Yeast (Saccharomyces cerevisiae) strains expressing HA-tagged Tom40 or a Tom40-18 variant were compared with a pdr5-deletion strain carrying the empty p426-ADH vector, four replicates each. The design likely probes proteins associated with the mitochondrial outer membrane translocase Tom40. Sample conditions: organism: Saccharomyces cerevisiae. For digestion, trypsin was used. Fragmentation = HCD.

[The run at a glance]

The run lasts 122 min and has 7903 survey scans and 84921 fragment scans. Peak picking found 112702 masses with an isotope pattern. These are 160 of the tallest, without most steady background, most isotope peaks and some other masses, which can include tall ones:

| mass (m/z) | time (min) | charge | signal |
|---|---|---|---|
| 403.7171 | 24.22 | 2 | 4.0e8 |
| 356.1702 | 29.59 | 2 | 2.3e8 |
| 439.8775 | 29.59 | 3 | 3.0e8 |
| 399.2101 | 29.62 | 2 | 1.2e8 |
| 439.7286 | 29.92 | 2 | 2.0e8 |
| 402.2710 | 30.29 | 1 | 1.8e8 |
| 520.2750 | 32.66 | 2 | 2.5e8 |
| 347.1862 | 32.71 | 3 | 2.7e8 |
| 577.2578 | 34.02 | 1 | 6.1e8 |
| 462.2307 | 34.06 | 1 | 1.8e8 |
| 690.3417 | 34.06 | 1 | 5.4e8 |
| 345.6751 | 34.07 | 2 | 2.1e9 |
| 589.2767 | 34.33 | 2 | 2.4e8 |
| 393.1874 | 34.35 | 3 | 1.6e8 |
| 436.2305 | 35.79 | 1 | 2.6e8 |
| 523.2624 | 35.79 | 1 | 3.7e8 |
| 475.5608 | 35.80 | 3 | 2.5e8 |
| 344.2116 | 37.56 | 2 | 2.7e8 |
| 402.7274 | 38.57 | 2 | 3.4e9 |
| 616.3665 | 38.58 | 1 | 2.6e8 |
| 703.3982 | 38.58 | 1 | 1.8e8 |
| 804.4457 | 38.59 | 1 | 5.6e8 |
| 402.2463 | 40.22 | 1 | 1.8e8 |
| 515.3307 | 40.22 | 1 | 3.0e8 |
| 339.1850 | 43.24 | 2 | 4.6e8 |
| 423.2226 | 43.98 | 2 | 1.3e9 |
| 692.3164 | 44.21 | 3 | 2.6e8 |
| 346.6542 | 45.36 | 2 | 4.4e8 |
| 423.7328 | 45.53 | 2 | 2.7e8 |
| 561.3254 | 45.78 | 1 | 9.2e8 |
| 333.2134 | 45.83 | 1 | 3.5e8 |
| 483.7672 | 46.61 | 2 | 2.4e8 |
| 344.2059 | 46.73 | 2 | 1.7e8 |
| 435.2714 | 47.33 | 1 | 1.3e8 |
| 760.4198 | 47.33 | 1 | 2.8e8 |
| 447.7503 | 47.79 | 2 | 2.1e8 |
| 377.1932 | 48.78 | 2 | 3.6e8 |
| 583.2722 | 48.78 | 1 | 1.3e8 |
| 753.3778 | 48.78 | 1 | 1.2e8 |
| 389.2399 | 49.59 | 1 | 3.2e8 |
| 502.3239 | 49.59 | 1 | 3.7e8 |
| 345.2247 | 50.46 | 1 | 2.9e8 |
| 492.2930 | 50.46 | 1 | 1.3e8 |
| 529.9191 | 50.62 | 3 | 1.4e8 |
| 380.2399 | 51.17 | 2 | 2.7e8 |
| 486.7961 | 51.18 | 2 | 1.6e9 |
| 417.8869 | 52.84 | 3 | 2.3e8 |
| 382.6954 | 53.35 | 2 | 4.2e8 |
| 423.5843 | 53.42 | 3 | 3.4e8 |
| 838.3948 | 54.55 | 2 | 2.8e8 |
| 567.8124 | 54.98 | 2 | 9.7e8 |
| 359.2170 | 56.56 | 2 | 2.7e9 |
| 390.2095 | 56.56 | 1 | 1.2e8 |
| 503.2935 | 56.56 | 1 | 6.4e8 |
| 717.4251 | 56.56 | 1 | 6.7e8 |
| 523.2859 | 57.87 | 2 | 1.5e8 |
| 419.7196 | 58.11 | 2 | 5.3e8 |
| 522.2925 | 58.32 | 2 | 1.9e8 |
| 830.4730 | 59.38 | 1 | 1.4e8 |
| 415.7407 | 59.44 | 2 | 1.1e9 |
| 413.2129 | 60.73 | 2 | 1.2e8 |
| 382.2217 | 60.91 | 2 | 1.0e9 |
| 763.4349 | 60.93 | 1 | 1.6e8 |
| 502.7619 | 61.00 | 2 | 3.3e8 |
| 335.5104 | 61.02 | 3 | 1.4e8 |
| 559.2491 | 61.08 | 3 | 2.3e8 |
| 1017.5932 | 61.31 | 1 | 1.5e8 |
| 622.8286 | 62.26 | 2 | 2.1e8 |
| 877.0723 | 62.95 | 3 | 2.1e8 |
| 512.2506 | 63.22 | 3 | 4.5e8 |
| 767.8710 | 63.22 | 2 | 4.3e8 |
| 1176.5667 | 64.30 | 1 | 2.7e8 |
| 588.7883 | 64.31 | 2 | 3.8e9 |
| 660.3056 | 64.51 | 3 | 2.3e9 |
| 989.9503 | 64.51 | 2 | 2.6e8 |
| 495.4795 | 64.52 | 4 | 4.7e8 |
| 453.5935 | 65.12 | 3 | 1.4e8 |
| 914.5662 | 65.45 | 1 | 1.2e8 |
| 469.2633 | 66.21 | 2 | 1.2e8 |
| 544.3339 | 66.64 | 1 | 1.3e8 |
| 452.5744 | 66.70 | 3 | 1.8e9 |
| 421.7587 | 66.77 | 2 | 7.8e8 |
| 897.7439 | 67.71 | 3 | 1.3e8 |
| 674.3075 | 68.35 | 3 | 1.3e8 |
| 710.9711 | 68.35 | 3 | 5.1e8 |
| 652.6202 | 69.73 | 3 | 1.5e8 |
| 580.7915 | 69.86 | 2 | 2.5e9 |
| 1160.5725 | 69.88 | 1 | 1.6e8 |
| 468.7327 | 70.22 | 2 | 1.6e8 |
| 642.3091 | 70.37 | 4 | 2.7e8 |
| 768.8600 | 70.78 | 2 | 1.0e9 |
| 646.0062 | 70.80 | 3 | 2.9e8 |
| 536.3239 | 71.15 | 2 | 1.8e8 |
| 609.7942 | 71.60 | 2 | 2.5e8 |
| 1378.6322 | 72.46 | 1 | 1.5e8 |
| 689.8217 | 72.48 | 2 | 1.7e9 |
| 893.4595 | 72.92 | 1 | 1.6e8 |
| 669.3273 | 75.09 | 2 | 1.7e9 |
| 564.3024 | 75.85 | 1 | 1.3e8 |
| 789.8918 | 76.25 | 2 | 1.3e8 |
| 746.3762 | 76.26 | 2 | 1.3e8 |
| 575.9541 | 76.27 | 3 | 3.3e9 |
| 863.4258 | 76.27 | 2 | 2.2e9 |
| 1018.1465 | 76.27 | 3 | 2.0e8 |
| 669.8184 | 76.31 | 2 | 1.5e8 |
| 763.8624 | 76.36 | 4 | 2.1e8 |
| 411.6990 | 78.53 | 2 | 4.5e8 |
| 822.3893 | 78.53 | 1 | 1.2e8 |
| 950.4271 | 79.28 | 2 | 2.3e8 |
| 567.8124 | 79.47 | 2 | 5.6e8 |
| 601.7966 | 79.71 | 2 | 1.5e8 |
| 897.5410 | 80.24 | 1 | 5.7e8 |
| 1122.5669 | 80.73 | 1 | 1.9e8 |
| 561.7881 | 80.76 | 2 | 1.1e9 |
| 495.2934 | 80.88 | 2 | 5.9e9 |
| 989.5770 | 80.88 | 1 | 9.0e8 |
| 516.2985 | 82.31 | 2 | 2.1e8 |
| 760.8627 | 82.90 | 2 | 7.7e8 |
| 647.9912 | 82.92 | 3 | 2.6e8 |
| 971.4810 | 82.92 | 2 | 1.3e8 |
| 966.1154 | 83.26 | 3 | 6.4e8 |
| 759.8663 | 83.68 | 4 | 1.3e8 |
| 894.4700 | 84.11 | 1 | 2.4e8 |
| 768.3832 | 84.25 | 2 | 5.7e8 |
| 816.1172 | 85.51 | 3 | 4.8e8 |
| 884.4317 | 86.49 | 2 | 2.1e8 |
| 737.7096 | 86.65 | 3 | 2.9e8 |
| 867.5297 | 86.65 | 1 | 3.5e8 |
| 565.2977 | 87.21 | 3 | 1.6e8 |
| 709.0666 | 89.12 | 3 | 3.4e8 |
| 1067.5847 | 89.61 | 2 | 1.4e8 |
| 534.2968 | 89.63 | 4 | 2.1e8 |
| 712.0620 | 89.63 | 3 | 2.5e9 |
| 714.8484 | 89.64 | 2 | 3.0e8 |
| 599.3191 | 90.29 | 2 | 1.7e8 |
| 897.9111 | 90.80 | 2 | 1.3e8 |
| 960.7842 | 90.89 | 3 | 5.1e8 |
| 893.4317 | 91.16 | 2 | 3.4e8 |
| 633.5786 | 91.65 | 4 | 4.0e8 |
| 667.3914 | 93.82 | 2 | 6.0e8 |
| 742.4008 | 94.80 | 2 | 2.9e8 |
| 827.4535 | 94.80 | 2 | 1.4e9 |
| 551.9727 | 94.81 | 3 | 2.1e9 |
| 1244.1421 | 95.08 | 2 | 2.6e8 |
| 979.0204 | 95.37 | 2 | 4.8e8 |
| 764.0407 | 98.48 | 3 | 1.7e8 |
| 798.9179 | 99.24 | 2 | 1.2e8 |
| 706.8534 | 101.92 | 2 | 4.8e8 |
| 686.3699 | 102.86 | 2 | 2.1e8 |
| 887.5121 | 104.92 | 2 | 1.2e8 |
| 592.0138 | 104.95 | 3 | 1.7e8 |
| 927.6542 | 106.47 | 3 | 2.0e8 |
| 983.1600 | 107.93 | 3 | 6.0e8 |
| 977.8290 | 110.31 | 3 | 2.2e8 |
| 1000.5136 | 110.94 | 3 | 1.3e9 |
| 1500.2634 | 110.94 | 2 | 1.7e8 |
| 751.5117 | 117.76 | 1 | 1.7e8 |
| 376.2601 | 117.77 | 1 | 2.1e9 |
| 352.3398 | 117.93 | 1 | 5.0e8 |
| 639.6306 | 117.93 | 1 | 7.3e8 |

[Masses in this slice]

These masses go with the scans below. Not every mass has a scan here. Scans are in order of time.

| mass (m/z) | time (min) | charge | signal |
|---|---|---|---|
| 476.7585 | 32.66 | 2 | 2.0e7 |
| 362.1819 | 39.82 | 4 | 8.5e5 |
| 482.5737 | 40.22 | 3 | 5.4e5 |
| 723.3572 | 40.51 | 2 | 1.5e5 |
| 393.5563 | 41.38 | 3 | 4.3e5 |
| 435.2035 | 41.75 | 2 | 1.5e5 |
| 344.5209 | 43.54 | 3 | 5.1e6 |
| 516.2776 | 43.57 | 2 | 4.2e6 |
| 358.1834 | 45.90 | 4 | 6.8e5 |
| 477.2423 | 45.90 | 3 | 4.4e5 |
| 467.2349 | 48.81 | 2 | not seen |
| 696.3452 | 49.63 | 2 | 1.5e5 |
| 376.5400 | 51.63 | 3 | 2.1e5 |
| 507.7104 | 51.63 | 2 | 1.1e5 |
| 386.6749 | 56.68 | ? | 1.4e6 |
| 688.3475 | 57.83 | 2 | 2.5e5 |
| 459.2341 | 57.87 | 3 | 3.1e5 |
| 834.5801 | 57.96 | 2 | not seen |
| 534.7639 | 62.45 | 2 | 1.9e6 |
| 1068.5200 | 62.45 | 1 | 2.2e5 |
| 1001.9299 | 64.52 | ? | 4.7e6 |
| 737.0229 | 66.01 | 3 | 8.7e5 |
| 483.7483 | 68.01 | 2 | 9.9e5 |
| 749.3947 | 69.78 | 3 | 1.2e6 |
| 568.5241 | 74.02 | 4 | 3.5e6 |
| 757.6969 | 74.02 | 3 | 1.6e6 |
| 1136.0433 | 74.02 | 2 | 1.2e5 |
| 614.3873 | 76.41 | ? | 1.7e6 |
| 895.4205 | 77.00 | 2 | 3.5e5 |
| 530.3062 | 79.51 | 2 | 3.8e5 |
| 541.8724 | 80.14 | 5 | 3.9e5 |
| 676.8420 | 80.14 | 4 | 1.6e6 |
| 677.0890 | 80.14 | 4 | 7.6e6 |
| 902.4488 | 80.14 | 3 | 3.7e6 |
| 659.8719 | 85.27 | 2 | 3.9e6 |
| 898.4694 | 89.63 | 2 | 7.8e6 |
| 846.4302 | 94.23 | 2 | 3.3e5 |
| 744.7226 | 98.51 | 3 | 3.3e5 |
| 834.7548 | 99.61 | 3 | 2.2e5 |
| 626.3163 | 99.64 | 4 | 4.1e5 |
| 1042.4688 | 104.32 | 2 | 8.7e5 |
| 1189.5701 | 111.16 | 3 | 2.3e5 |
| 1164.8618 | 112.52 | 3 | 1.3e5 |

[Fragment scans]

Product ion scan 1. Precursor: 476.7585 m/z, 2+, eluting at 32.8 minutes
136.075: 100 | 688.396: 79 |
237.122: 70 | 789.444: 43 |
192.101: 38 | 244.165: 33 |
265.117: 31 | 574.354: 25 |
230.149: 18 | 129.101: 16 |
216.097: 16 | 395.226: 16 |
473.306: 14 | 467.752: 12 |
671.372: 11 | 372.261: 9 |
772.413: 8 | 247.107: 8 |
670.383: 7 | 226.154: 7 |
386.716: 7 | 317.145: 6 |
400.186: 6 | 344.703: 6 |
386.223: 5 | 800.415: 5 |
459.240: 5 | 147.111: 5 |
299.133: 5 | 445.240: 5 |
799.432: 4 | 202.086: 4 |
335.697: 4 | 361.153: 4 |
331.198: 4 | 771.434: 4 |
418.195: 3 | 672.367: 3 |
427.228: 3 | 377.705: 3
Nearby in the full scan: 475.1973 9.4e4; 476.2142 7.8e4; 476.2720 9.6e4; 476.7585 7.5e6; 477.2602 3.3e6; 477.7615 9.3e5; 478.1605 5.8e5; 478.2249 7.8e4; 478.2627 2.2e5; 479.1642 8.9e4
Matched peaks: 129.101 y1-H2O; 136.075 immonium Y; 147.111 y1; 216.097 int TN; 226.154 y2-H2O; 230.149 int TK; 237.122 a2; 244.165 y2; 247.107 b2-H2O; 265.117 b2; 299.133 int TNT-H2O; 317.145 int TNT; 331.198 int TTK; 335.697 y6-H2O²⁺; 344.703 y6²⁺; 361.153 b3-H2O; 372.261 y3; 386.223 y7-H2O²⁺; 386.716 y7-NH3²⁺; 395.226 y7²⁺; 418.195 int TNTT; 445.240 int NTTK; 467.752 prec-H2O²⁺; 473.306 y4; 574.354 y5; 670.383 y6-H2O; 671.372 y6-NH3; 688.396 y6; 771.434 y7-H2O; 772.413 y7-NH3; 789.444 y7
Top hit: YTNTTKPK - firm, 99%

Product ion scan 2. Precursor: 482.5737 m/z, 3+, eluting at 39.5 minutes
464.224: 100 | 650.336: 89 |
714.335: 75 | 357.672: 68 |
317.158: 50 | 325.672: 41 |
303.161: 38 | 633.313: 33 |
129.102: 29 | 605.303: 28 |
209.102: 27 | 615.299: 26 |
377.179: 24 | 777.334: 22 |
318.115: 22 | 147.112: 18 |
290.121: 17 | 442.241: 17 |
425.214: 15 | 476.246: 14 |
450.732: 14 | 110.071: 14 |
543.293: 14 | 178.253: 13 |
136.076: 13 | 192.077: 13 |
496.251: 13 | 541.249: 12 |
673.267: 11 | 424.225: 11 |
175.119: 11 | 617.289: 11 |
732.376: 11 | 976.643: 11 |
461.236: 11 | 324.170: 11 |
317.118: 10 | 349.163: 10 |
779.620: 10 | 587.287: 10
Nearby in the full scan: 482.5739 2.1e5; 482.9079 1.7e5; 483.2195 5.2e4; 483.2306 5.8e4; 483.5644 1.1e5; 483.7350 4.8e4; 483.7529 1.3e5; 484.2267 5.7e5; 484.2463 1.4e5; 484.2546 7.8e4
Matched peaks: 110.071 immonium H; 175.119 y1; 209.102 b2; 317.158 b6²⁺; 325.672 y6-CH4SO²⁺; 349.163 y6-NH3²⁺; 357.672 y6²⁺; 425.214 int HSIS; 496.251 b5; 615.299 b6-H2O; 617.289 y5; 633.313 b6; 650.336 y6-CH4SO; 714.335 y6; 732.376 b7
Top hit: AHSISHVPGTHM[+15.9949]R - firm, 99%

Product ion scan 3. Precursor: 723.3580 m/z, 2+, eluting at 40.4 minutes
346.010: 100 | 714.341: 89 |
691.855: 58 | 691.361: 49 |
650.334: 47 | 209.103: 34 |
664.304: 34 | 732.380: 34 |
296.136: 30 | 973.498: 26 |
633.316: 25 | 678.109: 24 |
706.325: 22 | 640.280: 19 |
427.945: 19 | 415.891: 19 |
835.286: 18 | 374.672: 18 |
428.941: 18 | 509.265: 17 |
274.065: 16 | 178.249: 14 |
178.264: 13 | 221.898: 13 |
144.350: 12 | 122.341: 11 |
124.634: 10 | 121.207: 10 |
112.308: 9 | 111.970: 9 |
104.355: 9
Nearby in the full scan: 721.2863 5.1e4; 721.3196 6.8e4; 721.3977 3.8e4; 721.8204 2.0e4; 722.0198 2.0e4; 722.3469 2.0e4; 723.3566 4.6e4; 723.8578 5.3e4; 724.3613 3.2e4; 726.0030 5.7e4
The same neutral mass as scan 2, in a different charge state. Recurring here: that scan's b2, b6, b7 and y6.
Matched peaks: 209.103 b2; 296.136 b3; 633.316 b6; 650.334 y6-CH4SO; 691.361 prec-CH4SO²⁺; 714.341 y6; 732.380 b7; 973.498 y9-CH4SO
Top hit: AHSISHVPGTHM[+15.9949]R - good, 90%

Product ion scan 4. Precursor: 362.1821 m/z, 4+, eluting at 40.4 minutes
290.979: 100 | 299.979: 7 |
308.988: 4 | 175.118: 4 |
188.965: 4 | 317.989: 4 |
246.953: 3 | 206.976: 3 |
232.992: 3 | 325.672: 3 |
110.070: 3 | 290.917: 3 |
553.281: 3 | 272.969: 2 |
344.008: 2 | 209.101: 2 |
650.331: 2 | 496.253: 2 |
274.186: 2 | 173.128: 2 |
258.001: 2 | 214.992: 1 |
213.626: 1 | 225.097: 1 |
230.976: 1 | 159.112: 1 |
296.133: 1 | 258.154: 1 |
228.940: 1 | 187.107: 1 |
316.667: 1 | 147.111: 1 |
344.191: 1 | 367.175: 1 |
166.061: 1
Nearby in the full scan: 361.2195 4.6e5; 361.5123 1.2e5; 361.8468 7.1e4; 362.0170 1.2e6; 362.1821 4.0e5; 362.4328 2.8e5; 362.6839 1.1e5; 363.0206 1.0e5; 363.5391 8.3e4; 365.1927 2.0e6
The same neutral mass as scan 2, at another charge. The peaks in common include that scan's b2, b5 and y1.
Matched peaks: 110.070 immonium H; 175.118 y1; 209.101 b2; 258.154 y2-CH4SO; 296.133 b3; 496.253 b5; 553.281 y5-CH4SO
Top hit: AHSISHVPGTHM[+15.9949]R - good, 90%

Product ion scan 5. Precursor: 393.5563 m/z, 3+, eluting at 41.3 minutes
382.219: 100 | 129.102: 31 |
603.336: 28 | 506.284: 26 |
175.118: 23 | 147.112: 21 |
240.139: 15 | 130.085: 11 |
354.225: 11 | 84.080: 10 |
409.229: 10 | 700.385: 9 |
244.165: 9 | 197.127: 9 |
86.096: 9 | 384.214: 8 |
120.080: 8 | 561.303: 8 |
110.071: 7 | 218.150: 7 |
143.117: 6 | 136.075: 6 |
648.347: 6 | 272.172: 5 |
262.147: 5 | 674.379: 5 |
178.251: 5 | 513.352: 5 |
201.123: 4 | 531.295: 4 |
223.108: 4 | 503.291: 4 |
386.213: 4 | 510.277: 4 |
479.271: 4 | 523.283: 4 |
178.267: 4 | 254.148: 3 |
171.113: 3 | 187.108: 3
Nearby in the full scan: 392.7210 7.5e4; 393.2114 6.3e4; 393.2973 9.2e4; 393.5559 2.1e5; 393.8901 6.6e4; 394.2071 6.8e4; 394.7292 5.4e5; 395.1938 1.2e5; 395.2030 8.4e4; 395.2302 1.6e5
Matched peaks: 110.071 immonium H; 175.118 y1; 240.139 b5²⁺; 354.225 a4; 382.219 b4; 409.229 y3; 479.271 b5; 506.284 y4; 603.336 y5; 700.385 y6
Top hit: RGPAPPPPPHR - firm, 99%

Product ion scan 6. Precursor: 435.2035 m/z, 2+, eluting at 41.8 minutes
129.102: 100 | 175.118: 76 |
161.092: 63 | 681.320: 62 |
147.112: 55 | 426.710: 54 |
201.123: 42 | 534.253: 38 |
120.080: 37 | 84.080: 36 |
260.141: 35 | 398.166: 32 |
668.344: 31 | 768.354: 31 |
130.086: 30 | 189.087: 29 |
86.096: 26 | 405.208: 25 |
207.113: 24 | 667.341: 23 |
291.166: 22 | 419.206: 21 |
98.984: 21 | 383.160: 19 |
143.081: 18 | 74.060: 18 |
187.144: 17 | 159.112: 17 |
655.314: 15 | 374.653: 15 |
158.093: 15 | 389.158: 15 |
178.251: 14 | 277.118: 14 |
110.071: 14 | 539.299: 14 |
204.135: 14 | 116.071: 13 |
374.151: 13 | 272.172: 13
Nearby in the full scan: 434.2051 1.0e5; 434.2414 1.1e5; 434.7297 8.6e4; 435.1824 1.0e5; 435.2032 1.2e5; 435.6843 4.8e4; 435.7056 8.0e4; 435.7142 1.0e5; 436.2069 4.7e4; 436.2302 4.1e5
Matched peaks: 74.060 a1; 84.080 immonium K-NH3; 120.080 immonium F; 129.102 y1-H2O; 130.086 y1-NH3; 147.112 y1; 161.092 a2; 189.087 b2; 204.135 y2; 291.166 y3; 405.208 y4; 534.253 y5; 681.320 y6; 768.354 y7
Top hit: TSFENSGK - firm, 99%

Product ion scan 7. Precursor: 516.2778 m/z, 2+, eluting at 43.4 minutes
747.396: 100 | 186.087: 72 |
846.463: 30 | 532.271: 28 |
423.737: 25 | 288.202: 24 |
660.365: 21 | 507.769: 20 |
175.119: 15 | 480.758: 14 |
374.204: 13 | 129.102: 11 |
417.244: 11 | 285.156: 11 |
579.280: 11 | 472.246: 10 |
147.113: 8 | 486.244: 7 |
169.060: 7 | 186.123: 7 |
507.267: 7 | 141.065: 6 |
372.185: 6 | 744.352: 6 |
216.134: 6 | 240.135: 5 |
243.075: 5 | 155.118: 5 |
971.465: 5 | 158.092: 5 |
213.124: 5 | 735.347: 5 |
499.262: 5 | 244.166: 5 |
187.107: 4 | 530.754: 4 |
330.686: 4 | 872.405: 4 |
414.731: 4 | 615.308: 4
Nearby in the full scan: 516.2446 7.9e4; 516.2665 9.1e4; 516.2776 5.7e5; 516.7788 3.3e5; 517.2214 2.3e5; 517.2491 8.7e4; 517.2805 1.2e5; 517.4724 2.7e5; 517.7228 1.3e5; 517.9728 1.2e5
Matched peaks: 158.092 a2; 169.060 b2-NH3; 175.119 y1; 186.087 b2; 187.107 int VS; 216.134 int SK; 285.156 b3; 288.202 y2; 330.686 y5²⁺; 372.185 b4; 374.204 y6²⁺; 414.731 y7-H2O²⁺; 417.244 y3; 423.737 y7²⁺; 472.246 y8-NH3²⁺; 480.758 y8²⁺; 507.267 prec-H2O²⁺; 507.769 prec-NH3²⁺; 532.271 y4; 615.308 b6; 660.365 y5; 744.352 b7; 747.396 y6; 846.463 y7
Top hit: ANVSKDELR - firm, 99%

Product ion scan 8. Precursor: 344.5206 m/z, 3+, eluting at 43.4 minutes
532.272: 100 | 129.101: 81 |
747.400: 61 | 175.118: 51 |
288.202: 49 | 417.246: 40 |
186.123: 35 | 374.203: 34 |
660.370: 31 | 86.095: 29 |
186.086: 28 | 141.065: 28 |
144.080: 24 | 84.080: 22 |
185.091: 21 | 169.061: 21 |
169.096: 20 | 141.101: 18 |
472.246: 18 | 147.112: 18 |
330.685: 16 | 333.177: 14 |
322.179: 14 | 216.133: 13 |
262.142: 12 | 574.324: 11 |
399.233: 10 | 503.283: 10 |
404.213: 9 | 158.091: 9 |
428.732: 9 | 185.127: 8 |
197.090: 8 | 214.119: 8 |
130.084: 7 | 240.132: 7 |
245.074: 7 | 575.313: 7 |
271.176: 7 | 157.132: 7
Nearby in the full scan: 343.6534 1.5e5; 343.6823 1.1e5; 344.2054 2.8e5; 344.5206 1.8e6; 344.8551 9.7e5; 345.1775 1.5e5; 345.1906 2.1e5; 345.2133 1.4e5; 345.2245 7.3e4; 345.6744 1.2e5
Same neutral mass as scan 7, in a different charge state and at about the same time. The peaks in common include scan 7's y1, y2, y3, y4, y5, y5²⁺, y6 and y6²⁺.
Matched peaks: 84.080 immonium K-NH3; 86.095 immonium L/I; 158.091 a2; 169.061 b2-NH3; 175.118 y1; 186.086 b2; 186.123 int NV-CO; 214.119 int NV; 216.133 int SK; 245.074 int DE; 271.176 y2-NH3; 288.202 y2; 322.179 y5-NH3²⁺; 330.685 y5²⁺; 374.203 y6²⁺; 399.233 y3-H2O; 417.246 y3; 472.246 y8-NH3²⁺; 532.272 y4; 660.370 y5; 747.400 y6
Top hit: ANVSKDELR - firm, 99%

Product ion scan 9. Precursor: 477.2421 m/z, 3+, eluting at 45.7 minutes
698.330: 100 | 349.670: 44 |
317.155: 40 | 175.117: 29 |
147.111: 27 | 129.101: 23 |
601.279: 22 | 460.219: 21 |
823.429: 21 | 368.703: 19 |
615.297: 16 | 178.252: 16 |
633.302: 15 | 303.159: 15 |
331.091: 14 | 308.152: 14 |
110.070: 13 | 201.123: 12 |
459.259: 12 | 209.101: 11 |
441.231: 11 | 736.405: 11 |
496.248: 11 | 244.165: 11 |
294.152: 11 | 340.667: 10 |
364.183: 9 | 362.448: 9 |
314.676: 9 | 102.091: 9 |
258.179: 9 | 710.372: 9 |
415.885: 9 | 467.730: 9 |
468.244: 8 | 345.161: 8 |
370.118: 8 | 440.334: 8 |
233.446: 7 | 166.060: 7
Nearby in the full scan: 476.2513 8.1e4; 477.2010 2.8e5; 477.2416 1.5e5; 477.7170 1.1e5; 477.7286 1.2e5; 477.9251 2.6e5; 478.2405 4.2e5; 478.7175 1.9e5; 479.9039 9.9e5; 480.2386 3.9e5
Relative to scan 2, the neutral mass is about 15.99 Da lighter. Recurring here: scan 2's b2, b5, b6, b6²⁺ and y1. Shifted by that mass, divided by the ion's charge: that scan's y6 to 698.330, y6²⁺ to 349.670.
Matched peaks: 110.070 immonium H; 175.117 y1; 201.123 int SI; 209.101 b2; 308.152 b6-H2O²⁺; 317.155 b6²⁺; 340.667 y6-H2O²⁺; 349.670 y6²⁺; 467.730 y8²⁺; 496.248 b5; 601.279 y5; 615.297 b6-H2O; 633.302 b6; 698.330 y6
Top hit: AHSISHVPGTHMR - firm, 99%

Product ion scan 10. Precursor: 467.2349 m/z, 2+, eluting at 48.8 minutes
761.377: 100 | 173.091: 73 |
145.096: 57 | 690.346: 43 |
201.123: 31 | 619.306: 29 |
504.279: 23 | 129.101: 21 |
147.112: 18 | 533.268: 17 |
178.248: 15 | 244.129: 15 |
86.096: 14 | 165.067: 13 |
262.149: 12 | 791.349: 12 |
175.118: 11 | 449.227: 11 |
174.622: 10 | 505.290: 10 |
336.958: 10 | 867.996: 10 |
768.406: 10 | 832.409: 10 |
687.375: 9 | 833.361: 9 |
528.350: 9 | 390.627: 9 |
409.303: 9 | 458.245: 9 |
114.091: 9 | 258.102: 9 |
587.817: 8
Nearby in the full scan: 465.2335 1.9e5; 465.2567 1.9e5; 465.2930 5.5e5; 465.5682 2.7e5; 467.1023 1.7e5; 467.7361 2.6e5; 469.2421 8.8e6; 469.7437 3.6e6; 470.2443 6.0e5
Matched peaks: 86.096 immonium L/I; 145.096 a2; 173.091 b2; 175.118 y1; 244.129 b3; 262.149 y2; 504.279 y4; 619.306 y5; 690.346 y6; 761.377 y7; 832.409 y8
Top hit: TAAADIESR - firm, 99%

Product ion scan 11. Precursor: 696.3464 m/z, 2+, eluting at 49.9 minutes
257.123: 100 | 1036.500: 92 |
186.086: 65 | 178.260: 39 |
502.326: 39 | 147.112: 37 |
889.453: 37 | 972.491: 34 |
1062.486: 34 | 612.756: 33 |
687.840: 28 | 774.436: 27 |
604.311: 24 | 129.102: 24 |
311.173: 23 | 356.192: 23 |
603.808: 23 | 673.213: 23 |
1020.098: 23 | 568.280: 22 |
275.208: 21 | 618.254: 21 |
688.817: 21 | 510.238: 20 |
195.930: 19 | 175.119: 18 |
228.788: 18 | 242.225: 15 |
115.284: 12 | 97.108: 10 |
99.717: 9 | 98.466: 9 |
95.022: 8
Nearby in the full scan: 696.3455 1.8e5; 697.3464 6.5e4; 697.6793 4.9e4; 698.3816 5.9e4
Matched peaks: 129.102 y1-H2O; 147.112 y1; 186.086 b2; 257.123 b3; 275.208 y2; 356.192 b4; 510.238 y9-NH3²⁺; 568.280 y10²⁺; 603.808 y11²⁺; 604.311 y11²⁺+i; 618.254 b6; 687.840 prec-NH3²⁺; 774.436 y7; 889.453 y8; 1036.500 y9
Top hit: ANAVM[+15.9949]DGEVDVKK - firm, 99%

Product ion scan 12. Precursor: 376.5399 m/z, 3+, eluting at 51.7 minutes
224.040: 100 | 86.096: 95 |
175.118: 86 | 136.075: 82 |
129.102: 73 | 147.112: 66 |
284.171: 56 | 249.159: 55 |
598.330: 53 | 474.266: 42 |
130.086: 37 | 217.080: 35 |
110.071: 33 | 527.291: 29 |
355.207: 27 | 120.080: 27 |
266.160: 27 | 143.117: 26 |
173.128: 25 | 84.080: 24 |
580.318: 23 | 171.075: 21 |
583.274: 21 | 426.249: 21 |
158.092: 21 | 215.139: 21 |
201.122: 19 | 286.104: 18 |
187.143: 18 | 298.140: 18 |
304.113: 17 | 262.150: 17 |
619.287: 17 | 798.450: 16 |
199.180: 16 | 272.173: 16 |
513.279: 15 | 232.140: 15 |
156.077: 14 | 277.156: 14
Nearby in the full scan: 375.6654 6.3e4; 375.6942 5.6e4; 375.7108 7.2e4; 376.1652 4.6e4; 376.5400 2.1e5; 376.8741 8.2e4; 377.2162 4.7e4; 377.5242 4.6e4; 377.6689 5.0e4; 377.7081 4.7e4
Matched peaks: 84.080 immonium K-NH3; 86.096 immonium L/I; 110.071 immonium H; 129.102 y1-H2O; 130.086 y1-NH3; 147.112 y1; 187.143 a2; 215.139 b2; 266.160 y2-H2O; 284.171 y2; 286.104 int TDS-H2O; 304.113 int TDS; 355.207 y3; 426.249 y4; 527.291 y5; 580.318 y6-H2O; 598.330 y6; 798.450 y8
Top hit: ITDSIATAAHK - firm, 99%

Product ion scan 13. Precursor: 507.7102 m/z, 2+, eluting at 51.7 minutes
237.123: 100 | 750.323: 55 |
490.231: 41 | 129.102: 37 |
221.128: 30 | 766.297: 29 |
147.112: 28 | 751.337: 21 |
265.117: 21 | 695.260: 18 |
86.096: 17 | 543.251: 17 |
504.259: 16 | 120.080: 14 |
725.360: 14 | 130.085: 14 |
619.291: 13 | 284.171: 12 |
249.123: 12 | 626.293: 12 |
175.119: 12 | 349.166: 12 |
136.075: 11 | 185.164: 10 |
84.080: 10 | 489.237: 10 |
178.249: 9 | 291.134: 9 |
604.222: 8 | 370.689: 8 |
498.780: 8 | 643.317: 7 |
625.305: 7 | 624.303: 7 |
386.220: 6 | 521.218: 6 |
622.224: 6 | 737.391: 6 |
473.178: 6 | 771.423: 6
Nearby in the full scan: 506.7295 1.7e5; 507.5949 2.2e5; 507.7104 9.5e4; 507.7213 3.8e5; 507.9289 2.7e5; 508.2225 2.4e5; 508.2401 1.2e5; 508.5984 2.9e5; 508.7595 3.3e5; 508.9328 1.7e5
Matched peaks: 120.080 immonium F; 175.119 y1; 221.128 a2; 249.123 b2; 349.166 y2; 521.218 y4; 695.260 y5; 766.297 y6
Top hit: TFAC[+71.0371]GDC[+71.0371]R - good, 90%

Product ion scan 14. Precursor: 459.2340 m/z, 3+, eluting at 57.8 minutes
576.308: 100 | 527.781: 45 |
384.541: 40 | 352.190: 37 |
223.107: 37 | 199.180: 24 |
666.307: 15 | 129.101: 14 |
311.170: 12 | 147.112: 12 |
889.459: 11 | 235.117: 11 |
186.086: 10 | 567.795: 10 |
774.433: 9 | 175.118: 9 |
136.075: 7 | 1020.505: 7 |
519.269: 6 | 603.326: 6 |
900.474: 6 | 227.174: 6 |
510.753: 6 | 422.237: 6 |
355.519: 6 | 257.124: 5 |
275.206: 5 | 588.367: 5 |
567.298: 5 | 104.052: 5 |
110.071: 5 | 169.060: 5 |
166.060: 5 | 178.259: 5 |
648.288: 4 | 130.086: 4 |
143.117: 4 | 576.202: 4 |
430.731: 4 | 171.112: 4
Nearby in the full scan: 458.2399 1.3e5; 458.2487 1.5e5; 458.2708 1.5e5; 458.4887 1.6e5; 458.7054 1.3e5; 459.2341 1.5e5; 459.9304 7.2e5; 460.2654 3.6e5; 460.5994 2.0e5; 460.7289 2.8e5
Relative to scan 11, this peptide measures about 16.00 Da lighter. Shared peaks include scan 11's b2, b3, y1, y2, y7 and y8. Shifted by that mass: scan 11's y9 to 1020.505.
Matched peaks: 104.052 immonium M; 129.101 y1-H2O; 130.086 y1-NH3; 147.112 y1; 169.060 b2-NH3; 186.086 b2; 257.124 b3; 275.206 y2; 510.753 y9²⁺; 588.367 y5; 774.433 y7; 889.459 y8; 1020.505 y9
Top hit: ANAVMDGEVDVKK - firm, 99%

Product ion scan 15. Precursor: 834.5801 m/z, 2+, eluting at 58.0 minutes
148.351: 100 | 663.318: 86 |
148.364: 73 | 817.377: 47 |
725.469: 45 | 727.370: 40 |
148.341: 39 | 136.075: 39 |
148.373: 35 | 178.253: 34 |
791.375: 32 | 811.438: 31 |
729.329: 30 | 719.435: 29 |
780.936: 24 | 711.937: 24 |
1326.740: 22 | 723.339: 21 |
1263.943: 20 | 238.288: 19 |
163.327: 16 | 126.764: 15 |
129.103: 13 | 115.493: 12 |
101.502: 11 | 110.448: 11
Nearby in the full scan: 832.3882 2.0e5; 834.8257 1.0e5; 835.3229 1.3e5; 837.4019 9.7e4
Matched peaks: none
Top hit: none found

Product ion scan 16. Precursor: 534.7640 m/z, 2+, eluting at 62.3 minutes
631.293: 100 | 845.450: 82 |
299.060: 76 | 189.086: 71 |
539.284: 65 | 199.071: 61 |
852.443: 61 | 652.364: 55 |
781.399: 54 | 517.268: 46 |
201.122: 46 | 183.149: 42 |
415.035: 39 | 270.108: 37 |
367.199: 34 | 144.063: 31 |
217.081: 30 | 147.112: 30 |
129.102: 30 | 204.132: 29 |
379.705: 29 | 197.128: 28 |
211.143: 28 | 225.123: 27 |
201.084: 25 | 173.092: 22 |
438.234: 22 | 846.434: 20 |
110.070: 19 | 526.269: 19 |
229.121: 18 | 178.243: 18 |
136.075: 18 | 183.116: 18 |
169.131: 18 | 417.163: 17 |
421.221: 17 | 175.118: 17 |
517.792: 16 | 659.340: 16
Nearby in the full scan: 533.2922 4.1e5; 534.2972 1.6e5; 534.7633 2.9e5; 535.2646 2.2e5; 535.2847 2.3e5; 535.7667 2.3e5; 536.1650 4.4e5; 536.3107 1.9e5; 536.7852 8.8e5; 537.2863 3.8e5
Matched peaks: 129.102 y1-H2O; 136.075 immonium Y; 147.112 y1; 173.092 int TA; 189.086 a2; 199.071 b2-H2O; 204.132 y2; 217.081 b2; 270.108 b3-H2O; 367.199 y3; 417.163 b4; 438.234 y4; 539.284 y5; 631.293 b6; 652.364 y6; 781.399 y7; 852.443 y8
Top hit: DTAEITAYGK - firm, 99%

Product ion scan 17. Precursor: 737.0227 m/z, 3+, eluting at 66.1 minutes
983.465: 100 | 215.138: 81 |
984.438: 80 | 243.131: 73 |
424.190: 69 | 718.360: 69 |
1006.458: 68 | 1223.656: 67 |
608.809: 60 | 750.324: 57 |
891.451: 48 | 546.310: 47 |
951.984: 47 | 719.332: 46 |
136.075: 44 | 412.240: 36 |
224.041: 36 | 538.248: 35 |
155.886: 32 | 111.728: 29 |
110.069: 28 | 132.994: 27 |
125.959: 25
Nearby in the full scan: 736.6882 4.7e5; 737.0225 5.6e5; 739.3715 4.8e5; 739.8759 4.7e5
Matched peaks: 110.069 immonium H; 215.138 a2; 243.131 b2; 608.809 y12²⁺; 891.451 y9; 983.465 y19²⁺; 1006.458 y10
Top hit: IEPPAM[+15.9949]HAEPLDTDESAVAAK via the M+1 peak - tentative, 60%; something unlisted - tentative, 40%

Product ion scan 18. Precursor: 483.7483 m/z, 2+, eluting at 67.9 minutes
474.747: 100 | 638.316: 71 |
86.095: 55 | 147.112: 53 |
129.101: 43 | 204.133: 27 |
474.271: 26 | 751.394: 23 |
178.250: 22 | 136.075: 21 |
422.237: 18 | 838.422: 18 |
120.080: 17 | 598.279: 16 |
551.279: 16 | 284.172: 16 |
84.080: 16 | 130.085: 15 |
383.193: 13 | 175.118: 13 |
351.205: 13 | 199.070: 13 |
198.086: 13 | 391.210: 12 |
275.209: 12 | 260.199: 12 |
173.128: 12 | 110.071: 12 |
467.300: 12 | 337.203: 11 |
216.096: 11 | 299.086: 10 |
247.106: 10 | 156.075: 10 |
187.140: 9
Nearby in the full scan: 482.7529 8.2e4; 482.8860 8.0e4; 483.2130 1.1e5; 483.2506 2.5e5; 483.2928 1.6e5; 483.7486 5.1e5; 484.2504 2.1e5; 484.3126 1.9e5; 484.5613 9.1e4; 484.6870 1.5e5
Matched peaks: 84.080 immonium K-NH3; 86.095 immonium L/I; 120.080 immonium F; 129.101 y1-H2O; 130.085 y1-NH3; 147.112 y1; 198.086 b2-H2O; 199.070 b2-NH3; 204.133 y2; 216.096 b2; 422.237 y4; 551.279 y5; 598.279 b6-H2O; 638.316 y6; 751.394 y7; 838.422 y8
Top hit: QSISEAFGK - firm, 99%

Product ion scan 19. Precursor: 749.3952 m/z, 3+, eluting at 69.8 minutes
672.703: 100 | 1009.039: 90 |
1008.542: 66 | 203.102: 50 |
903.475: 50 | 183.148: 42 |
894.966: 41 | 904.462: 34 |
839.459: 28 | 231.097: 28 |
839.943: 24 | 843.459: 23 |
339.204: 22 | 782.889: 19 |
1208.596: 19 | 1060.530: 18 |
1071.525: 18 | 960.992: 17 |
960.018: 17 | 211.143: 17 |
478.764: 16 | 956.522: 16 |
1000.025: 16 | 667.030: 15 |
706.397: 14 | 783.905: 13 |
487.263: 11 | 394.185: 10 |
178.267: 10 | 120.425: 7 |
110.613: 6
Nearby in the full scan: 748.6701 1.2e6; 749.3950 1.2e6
Matched peaks: 183.148 int PI-CO; 203.102 a2; 211.143 int PI; 231.097 b2; 339.204 int PIQ; 478.764 y8²⁺; 706.397 y6; 782.889 y13²⁺; 839.459 y14²⁺; 843.459 y7; 894.966 y15-NH3²⁺; 903.475 y15²⁺; 956.522 y8; 960.018 y16²⁺; 1000.025 y17-NH3²⁺; 1008.542 y17²⁺; 1009.039 y17²⁺+i; 1208.596 y10
Top hit: TEPIQLNNKHDLHLRPGTY - firm, 99%

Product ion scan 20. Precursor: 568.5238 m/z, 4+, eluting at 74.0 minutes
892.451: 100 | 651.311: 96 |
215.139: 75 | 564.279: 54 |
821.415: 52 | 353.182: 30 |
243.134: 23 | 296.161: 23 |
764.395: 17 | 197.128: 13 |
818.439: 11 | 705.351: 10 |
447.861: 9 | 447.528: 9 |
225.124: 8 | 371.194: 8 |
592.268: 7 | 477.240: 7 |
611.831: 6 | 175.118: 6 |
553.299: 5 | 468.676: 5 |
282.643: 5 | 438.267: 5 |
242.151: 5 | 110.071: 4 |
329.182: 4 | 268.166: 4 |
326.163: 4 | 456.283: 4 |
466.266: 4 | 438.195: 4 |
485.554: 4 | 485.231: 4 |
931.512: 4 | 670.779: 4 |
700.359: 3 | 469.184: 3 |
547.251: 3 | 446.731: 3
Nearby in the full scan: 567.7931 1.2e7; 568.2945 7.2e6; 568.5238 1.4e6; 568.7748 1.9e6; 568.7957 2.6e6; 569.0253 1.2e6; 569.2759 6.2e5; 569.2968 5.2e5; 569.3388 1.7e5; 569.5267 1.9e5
Matched peaks: 110.071 immonium H; 175.118 y1; 268.166 int LPG; 353.182 y7²⁺; 447.528 b12³⁺; 447.861 b12³⁺+i; 466.266 y9²⁺; 468.676 b8²⁺; 477.240 y5; 564.279 prec-NH3⁴⁺; 592.268 y6; 611.831 y12²⁺; 670.779 b12²⁺; 705.351 y7; 818.439 y8; 931.512 y9
Top hit: HTNHSDDELPGHLLLDSGASR - good, 90%

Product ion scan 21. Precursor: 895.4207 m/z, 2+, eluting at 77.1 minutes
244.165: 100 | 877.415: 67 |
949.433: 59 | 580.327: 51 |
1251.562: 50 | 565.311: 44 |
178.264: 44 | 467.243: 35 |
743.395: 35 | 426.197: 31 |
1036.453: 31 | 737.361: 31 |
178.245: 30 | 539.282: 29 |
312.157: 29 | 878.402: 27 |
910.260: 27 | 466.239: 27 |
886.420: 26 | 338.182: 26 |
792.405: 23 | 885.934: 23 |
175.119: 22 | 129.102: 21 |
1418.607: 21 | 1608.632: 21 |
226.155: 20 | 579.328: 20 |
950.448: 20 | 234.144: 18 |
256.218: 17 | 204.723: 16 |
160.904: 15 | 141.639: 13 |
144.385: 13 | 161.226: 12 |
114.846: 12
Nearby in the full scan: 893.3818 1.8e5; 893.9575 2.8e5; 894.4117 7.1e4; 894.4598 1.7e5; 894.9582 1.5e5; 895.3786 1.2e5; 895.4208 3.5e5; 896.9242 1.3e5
Matched peaks: 175.119 y1; 312.157 b3; 338.182 y2; 426.197 b4; 539.282 b5; 565.311 y5; 737.361 y7; 886.420 prec-H2O²⁺; 949.433 y9; 1251.562 y12
Top hit: DPVNLSQSPDGN[+0.9840]GGLYR - firm, 98%

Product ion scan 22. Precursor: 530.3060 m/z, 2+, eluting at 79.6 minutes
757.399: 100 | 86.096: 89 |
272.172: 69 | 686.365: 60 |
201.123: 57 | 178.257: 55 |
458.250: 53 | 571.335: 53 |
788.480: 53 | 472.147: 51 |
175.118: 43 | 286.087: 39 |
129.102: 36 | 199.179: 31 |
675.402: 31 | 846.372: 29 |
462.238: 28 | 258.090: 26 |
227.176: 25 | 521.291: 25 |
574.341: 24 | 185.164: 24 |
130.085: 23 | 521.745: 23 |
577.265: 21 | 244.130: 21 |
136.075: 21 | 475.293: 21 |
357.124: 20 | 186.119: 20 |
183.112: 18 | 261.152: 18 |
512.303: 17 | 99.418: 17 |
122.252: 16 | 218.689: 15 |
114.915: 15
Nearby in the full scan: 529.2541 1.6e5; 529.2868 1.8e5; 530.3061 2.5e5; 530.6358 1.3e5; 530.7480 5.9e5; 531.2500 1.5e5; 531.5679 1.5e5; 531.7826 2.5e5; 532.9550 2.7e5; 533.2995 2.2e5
Matched peaks: 86.096 immonium L/I; 129.102 y1-H2O; 130.085 y1-NH3; 244.130 a3; 261.152 y2; 458.250 y4-NH3; 475.293 y4; 521.291 prec-H2O²⁺; 574.341 y5; 675.402 y6; 686.365 b7; 788.480 y7
Top hit: DGVLTVTLNK - firm, 98%

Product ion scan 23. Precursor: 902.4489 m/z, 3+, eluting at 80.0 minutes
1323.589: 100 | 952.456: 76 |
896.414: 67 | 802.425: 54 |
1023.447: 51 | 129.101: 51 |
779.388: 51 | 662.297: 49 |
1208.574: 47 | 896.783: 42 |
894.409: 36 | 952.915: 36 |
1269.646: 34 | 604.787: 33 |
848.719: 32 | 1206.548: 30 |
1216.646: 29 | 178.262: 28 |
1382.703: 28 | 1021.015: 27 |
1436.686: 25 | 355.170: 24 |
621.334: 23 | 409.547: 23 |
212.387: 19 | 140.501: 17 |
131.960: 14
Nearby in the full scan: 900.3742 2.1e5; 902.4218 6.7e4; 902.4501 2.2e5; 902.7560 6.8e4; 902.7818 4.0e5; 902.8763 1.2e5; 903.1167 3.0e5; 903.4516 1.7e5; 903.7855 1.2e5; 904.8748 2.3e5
Matched peaks: 604.787 y11²⁺; 662.297 y12²⁺; 779.388 y7; 802.425 b6; 894.409 y8; 896.783 prec-NH3³⁺; 952.456 y17²⁺; 1023.447 y9; 1208.574 y11; 1269.646 b10; 1323.589 y12; 1436.686 y13
Top hit: FKELFHPEQLIN[+0.9840]GKEDAANNYAR - good, 90%

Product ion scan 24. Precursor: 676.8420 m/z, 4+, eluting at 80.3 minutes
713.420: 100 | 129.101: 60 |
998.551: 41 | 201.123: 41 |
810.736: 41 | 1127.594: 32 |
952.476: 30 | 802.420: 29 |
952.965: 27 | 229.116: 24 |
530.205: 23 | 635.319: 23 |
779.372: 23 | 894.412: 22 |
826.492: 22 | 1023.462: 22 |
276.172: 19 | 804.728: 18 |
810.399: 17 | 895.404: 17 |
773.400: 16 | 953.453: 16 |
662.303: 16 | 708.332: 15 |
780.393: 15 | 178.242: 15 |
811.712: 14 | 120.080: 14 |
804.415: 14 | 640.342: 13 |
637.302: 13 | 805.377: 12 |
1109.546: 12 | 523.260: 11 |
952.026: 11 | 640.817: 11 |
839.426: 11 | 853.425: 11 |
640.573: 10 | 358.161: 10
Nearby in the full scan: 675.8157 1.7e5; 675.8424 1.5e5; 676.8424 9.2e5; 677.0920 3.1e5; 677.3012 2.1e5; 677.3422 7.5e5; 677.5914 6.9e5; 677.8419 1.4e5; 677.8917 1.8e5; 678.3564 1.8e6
Against scan 23, the neutral mass is about 0.99 Da lighter. Recurring here: scan 23's b6, y7, y8 and y9.
Matched peaks: 120.080 immonium F; 276.172 b2; 523.260 y4; 637.302 y5; 708.332 y6; 779.372 y7; 802.420 b6; 810.399 y21³⁺; 810.736 y21³⁺+i; 894.412 y8; 1023.462 y9
Top hit: FKELFHPEQLINGKEDAANNYAR - good, 90%

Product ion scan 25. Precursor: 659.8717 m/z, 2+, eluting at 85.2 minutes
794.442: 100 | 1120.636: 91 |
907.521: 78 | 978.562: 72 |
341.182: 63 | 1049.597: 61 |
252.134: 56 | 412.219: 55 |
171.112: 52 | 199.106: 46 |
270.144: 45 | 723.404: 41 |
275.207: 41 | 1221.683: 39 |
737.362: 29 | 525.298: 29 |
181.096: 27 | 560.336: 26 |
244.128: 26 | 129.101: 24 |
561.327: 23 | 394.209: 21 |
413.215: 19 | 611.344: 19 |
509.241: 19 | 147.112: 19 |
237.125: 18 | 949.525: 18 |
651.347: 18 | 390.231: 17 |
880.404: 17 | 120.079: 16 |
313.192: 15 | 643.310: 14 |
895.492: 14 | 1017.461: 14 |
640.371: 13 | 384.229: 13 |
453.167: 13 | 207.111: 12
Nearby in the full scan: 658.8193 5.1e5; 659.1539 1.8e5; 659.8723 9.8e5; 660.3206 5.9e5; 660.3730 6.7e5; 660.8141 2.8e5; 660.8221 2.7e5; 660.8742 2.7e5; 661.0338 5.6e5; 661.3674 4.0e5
Matched peaks: 129.101 y1-H2O; 147.112 y1; 171.112 a2; 181.096 b2-H2O; 199.106 b2; 244.128 int DK; 252.134 b3-H2O; 270.144 b3; 275.207 y2; 341.182 b4; 390.231 y3; 394.209 b5-H2O; 412.219 b5; 525.298 b6; 560.336 y5; 611.344 y12²⁺; 651.347 prec-NH3²⁺; 723.404 y6; 794.442 y7; 907.521 y8; 978.562 y9; 1049.597 y10; 1120.636 y11; 1221.683 y12
Top hit: PTAAAIAYGLDKK - firm, 99%

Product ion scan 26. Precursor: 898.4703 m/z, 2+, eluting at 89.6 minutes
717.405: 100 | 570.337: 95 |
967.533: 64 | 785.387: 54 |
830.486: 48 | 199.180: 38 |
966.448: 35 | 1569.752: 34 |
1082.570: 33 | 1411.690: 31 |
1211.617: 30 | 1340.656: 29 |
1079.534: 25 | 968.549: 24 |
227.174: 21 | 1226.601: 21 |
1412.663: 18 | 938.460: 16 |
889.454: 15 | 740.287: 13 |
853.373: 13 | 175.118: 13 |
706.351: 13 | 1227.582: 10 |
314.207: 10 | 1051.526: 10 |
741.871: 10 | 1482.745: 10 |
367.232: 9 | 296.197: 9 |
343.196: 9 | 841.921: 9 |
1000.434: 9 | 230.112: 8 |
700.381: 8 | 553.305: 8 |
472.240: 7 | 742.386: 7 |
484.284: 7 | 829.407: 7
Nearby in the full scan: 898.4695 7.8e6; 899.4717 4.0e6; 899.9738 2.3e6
Matched peaks: 175.118 y1; 199.180 a2; 227.174 b2; 230.112 int SAA; 296.197 b3-H2O; 314.207 b3; 343.196 int ISAA; 367.232 b4-H2O; 484.284 y8²⁺; 553.305 y5-NH3; 570.337 y5; 700.381 y6-NH3; 706.351 y12²⁺; 717.405 y6; 741.871 y13²⁺; 785.387 y14²⁺; 830.486 y7; 841.921 y15²⁺; 889.454 prec-H2O²⁺; 938.460 a9; 966.448 b9; 967.533 y8; 1079.534 b10; 1082.570 y9; 1211.617 y10; 1226.601 b11; 1340.656 y11; 1411.690 y12; 1482.745 y13; 1569.752 y14
Top hit: LISAAEEDHIFPANLR - firm, 99%

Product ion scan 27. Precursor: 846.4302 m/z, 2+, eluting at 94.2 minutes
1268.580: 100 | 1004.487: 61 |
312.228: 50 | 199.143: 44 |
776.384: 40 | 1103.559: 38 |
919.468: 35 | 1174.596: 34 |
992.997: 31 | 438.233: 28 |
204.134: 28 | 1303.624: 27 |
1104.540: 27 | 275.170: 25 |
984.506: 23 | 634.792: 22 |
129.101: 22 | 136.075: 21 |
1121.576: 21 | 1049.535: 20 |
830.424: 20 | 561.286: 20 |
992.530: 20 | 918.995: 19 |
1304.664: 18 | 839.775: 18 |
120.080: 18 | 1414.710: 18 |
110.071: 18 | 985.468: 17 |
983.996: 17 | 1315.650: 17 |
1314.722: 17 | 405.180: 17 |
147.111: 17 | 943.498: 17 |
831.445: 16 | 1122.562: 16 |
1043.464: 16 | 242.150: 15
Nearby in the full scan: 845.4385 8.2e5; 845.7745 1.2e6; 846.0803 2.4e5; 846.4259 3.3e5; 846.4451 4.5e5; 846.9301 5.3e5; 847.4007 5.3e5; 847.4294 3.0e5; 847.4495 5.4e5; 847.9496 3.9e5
Matched peaks: 120.080 immonium F; 129.101 y1-H2O; 147.111 y1; 242.150 b3; 405.180 int GFEA; 776.384 y7; 1004.487 y9; 1103.559 y10; 1174.596 y11; 1303.624 y12
Top hit: ALGFEAVDISDNELAK - good, 90%

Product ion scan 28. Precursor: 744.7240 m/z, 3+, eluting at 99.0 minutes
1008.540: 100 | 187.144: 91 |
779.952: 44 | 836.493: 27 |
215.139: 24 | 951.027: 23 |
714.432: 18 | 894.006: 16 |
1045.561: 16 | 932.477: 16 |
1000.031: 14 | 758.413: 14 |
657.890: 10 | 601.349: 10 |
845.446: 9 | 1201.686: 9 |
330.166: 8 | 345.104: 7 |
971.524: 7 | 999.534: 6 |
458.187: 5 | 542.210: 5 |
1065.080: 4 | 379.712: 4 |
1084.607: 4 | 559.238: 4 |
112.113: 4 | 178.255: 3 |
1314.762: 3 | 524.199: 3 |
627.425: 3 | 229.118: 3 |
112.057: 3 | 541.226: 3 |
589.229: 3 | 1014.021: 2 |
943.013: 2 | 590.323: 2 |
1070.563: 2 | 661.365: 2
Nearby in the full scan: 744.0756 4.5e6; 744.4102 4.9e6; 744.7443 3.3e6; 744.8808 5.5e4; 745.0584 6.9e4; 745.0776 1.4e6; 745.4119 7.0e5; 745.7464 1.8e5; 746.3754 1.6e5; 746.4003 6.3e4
Matched peaks: 229.118 b2; 379.712 y7²⁺; 758.413 y7; 932.477 b8; 1045.561 b9
Top hit: DLSRM[+15.9949]TIVLQGQDGVVEQAR via the M+1 peak - speculative, 35%; something unlisted - fair, 65%

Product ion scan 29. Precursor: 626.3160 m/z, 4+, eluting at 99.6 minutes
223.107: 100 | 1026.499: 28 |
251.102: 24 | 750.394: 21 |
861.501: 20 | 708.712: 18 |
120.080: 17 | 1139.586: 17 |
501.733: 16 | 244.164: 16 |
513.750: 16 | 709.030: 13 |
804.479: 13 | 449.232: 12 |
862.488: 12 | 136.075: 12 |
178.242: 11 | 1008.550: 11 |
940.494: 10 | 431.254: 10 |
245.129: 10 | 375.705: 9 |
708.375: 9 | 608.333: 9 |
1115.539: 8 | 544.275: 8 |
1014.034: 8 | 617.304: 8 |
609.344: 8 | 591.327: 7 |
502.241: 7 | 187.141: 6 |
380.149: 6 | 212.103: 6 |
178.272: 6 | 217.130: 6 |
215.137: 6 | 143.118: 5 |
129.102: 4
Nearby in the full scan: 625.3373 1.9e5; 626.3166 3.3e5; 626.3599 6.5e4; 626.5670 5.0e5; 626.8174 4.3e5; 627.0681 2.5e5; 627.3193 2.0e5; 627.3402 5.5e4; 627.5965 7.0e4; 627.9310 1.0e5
Matched peaks: 120.080 immonium F; 129.102 y1-H2O; 136.075 immonium Y; 223.107 a2; 244.164 y2; 245.129 int PF; 251.102 b2; 380.149 b3; 431.254 y8²⁺; 591.327 y5-NH3; 708.375 y18³⁺; 708.712 y18³⁺+i; 804.479 y7; 861.501 y8; 1008.550 y9
Top hit: SYEPFQYLHTDIFGPVHNLPK - good, 90%

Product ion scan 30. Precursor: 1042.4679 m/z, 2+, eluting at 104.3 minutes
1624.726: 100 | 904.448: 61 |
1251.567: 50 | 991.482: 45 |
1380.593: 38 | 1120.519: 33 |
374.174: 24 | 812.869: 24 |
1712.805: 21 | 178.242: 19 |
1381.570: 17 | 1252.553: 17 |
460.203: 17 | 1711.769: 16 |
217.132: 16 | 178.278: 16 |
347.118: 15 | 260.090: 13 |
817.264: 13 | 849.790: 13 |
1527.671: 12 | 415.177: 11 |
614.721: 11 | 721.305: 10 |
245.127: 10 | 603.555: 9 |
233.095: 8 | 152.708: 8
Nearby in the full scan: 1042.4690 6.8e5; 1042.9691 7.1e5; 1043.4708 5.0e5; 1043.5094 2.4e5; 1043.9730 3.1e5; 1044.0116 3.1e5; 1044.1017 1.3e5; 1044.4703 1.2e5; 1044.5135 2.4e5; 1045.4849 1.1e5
Matched peaks: 217.132 int PF-CO; 245.127 int PF; 260.090 b3; 460.203 b5; 812.869 y13²⁺; 904.448 y7; 991.482 y8; 1120.519 y9; 1251.567 y10; 1380.593 y11; 1527.671 y12; 1624.726 y13; 1711.769 y14
Top hit: GSDLSPFEMESPLFEENR - firm, 99%

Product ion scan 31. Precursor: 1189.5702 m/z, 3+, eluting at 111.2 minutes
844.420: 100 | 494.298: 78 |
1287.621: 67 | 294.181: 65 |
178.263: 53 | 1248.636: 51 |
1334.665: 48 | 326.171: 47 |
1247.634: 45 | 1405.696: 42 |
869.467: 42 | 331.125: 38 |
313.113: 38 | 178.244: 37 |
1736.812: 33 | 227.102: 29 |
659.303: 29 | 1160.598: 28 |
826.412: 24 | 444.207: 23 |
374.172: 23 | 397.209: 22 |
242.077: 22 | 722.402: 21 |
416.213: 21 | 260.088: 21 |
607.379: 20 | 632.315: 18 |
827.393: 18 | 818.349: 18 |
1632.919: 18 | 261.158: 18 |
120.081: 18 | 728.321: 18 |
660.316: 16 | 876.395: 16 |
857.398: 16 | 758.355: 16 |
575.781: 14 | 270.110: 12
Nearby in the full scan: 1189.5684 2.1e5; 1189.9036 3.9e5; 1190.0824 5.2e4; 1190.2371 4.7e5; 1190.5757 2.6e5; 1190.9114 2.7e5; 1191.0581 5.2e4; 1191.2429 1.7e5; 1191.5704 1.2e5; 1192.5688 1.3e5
Matched peaks: 120.081 immonium F; 227.102 int PE; 242.077 b3-H2O; 260.088 b3; 261.158 int IF; 294.181 y2; 313.113 b4-H2O; 326.171 int VPE; 331.125 b4; 374.172 int PFE; 397.209 int PEVA; 416.213 a5; 444.207 b5; 494.298 y4; 607.379 y5; 659.303 int PEVAFD; 722.402 y6; 869.467 y7; 1160.598 y9; 1247.634 y10; 1248.636 y10+i; 1287.621 b13; 1334.665 y11; 1405.696 y12; 1736.812 y15
Top hit: DGSALPFEGSINVPEVAFDSEASSYQFDISIFK - good, 90%

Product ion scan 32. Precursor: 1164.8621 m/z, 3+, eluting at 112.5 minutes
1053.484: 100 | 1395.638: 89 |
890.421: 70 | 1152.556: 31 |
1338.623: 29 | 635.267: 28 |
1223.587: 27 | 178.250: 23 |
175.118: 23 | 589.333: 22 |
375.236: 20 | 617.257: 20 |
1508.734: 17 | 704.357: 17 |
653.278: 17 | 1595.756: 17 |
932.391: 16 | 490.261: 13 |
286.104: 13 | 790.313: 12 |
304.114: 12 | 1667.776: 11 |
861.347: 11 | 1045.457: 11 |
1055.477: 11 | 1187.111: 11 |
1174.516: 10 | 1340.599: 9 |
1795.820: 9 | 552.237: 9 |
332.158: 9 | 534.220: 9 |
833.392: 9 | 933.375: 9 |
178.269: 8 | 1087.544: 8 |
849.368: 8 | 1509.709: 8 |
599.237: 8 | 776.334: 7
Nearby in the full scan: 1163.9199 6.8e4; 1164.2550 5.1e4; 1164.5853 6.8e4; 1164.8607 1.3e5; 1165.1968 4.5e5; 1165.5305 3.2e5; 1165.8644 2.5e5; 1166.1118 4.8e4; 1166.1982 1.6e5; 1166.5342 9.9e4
Matched peaks: 175.118 y1; 286.104 b3-H2O; 304.114 b3; 375.236 y3; 490.261 y4; 534.220 b5-H2O; 552.237 b5; 589.333 y5; 635.267 b6-H2O; 653.278 b6; 704.357 y6; 833.392 y7; 890.421 y8; 1053.484 y9; 1152.556 y10; 1223.587 y11; 1338.623 y12; 1395.638 y13; 1508.734 y14; 1595.756 y15; 1795.820 y17
Top hit: SDTFTTPTAEMMEAALEASIGDAVYGEDVDTVR - firm, 99%

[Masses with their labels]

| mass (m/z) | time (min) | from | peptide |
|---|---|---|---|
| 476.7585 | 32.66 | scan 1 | YTNTTKPK |
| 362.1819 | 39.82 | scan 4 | AHSISHVPGTHM[+15.9949]R |
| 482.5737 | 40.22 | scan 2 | AHSISHVPGTHM[+15.9949]R |
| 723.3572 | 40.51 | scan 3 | AHSISHVPGTHM[+15.9949]R |
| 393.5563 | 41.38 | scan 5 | RGPAPPPPPHR |
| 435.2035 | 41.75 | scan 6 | TSFENSGK |
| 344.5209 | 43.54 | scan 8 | ANVSKDELR |
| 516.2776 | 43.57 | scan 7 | ANVSKDELR |
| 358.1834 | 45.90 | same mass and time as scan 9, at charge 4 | AHSISHVPGTHMR |
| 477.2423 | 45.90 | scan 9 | AHSISHVPGTHMR |
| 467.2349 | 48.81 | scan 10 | TAAADIESR |
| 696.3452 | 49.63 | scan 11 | ANAVM[+15.9949]DGEVDVKK |
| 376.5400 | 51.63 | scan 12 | ITDSIATAAHK |
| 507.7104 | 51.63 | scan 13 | TFAC[+71.0371]GDC[+71.0371]R |
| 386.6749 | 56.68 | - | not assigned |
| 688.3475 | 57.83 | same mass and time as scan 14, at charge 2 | ANAVMDGEVDVKK |
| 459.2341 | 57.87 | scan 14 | ANAVMDGEVDVKK |
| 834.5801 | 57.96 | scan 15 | not assigned |
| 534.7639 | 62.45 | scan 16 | DTAEITAYGK |
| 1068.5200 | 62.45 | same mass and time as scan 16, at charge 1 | DTAEITAYGK |
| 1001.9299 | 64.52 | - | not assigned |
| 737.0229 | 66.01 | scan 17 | IEPPAM[+15.9949]HAEPLDTDESAVAAK via the M+1 peak (uncertain) |
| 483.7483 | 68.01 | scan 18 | QSISEAFGK |
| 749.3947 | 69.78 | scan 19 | TEPIQLNNKHDLHLRPGTY |
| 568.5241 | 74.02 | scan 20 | HTNHSDDELPGHLLLDSGASR |
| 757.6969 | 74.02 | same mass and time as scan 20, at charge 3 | HTNHSDDELPGHLLLDSGASR |
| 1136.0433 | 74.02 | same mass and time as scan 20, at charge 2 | HTNHSDDELPGHLLLDSGASR |
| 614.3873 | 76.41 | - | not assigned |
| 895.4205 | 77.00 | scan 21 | DPVNLSQSPDGN[+0.9840]GGLYR |
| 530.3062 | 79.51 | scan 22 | DGVLTVTLNK |
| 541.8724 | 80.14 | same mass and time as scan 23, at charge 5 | FKELFHPEQLIN[+0.9840]GKEDAANNYAR |
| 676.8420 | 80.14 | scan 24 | FKELFHPEQLINGKEDAANNYAR |
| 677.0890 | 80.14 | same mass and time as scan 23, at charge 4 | FKELFHPEQLIN[+0.9840]GKEDAANNYAR |
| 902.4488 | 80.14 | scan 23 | FKELFHPEQLIN[+0.9840]GKEDAANNYAR |
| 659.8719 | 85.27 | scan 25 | PTAAAIAYGLDKK |
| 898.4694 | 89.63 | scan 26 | LISAAEEDHIFPANLR |
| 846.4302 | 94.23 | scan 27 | ALGFEAVDISDNELAK |
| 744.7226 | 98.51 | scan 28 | DLSRM[+15.9949]TIVLQGQDGVVEQAR via the M+1 peak (only a guess) |
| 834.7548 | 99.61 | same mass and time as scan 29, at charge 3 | SYEPFQYLHTDIFGPVHNLPK |
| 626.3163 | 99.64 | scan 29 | SYEPFQYLHTDIFGPVHNLPK |
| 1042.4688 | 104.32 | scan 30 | GSDLSPFEMESPLFEENR |
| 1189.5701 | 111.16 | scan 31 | DGSALPFEGSINVPEVAFDSEASSYQFDISIFK |
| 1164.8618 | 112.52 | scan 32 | SDTFTTPTAEMMEAALEASIGDAVYGEDVDTVR |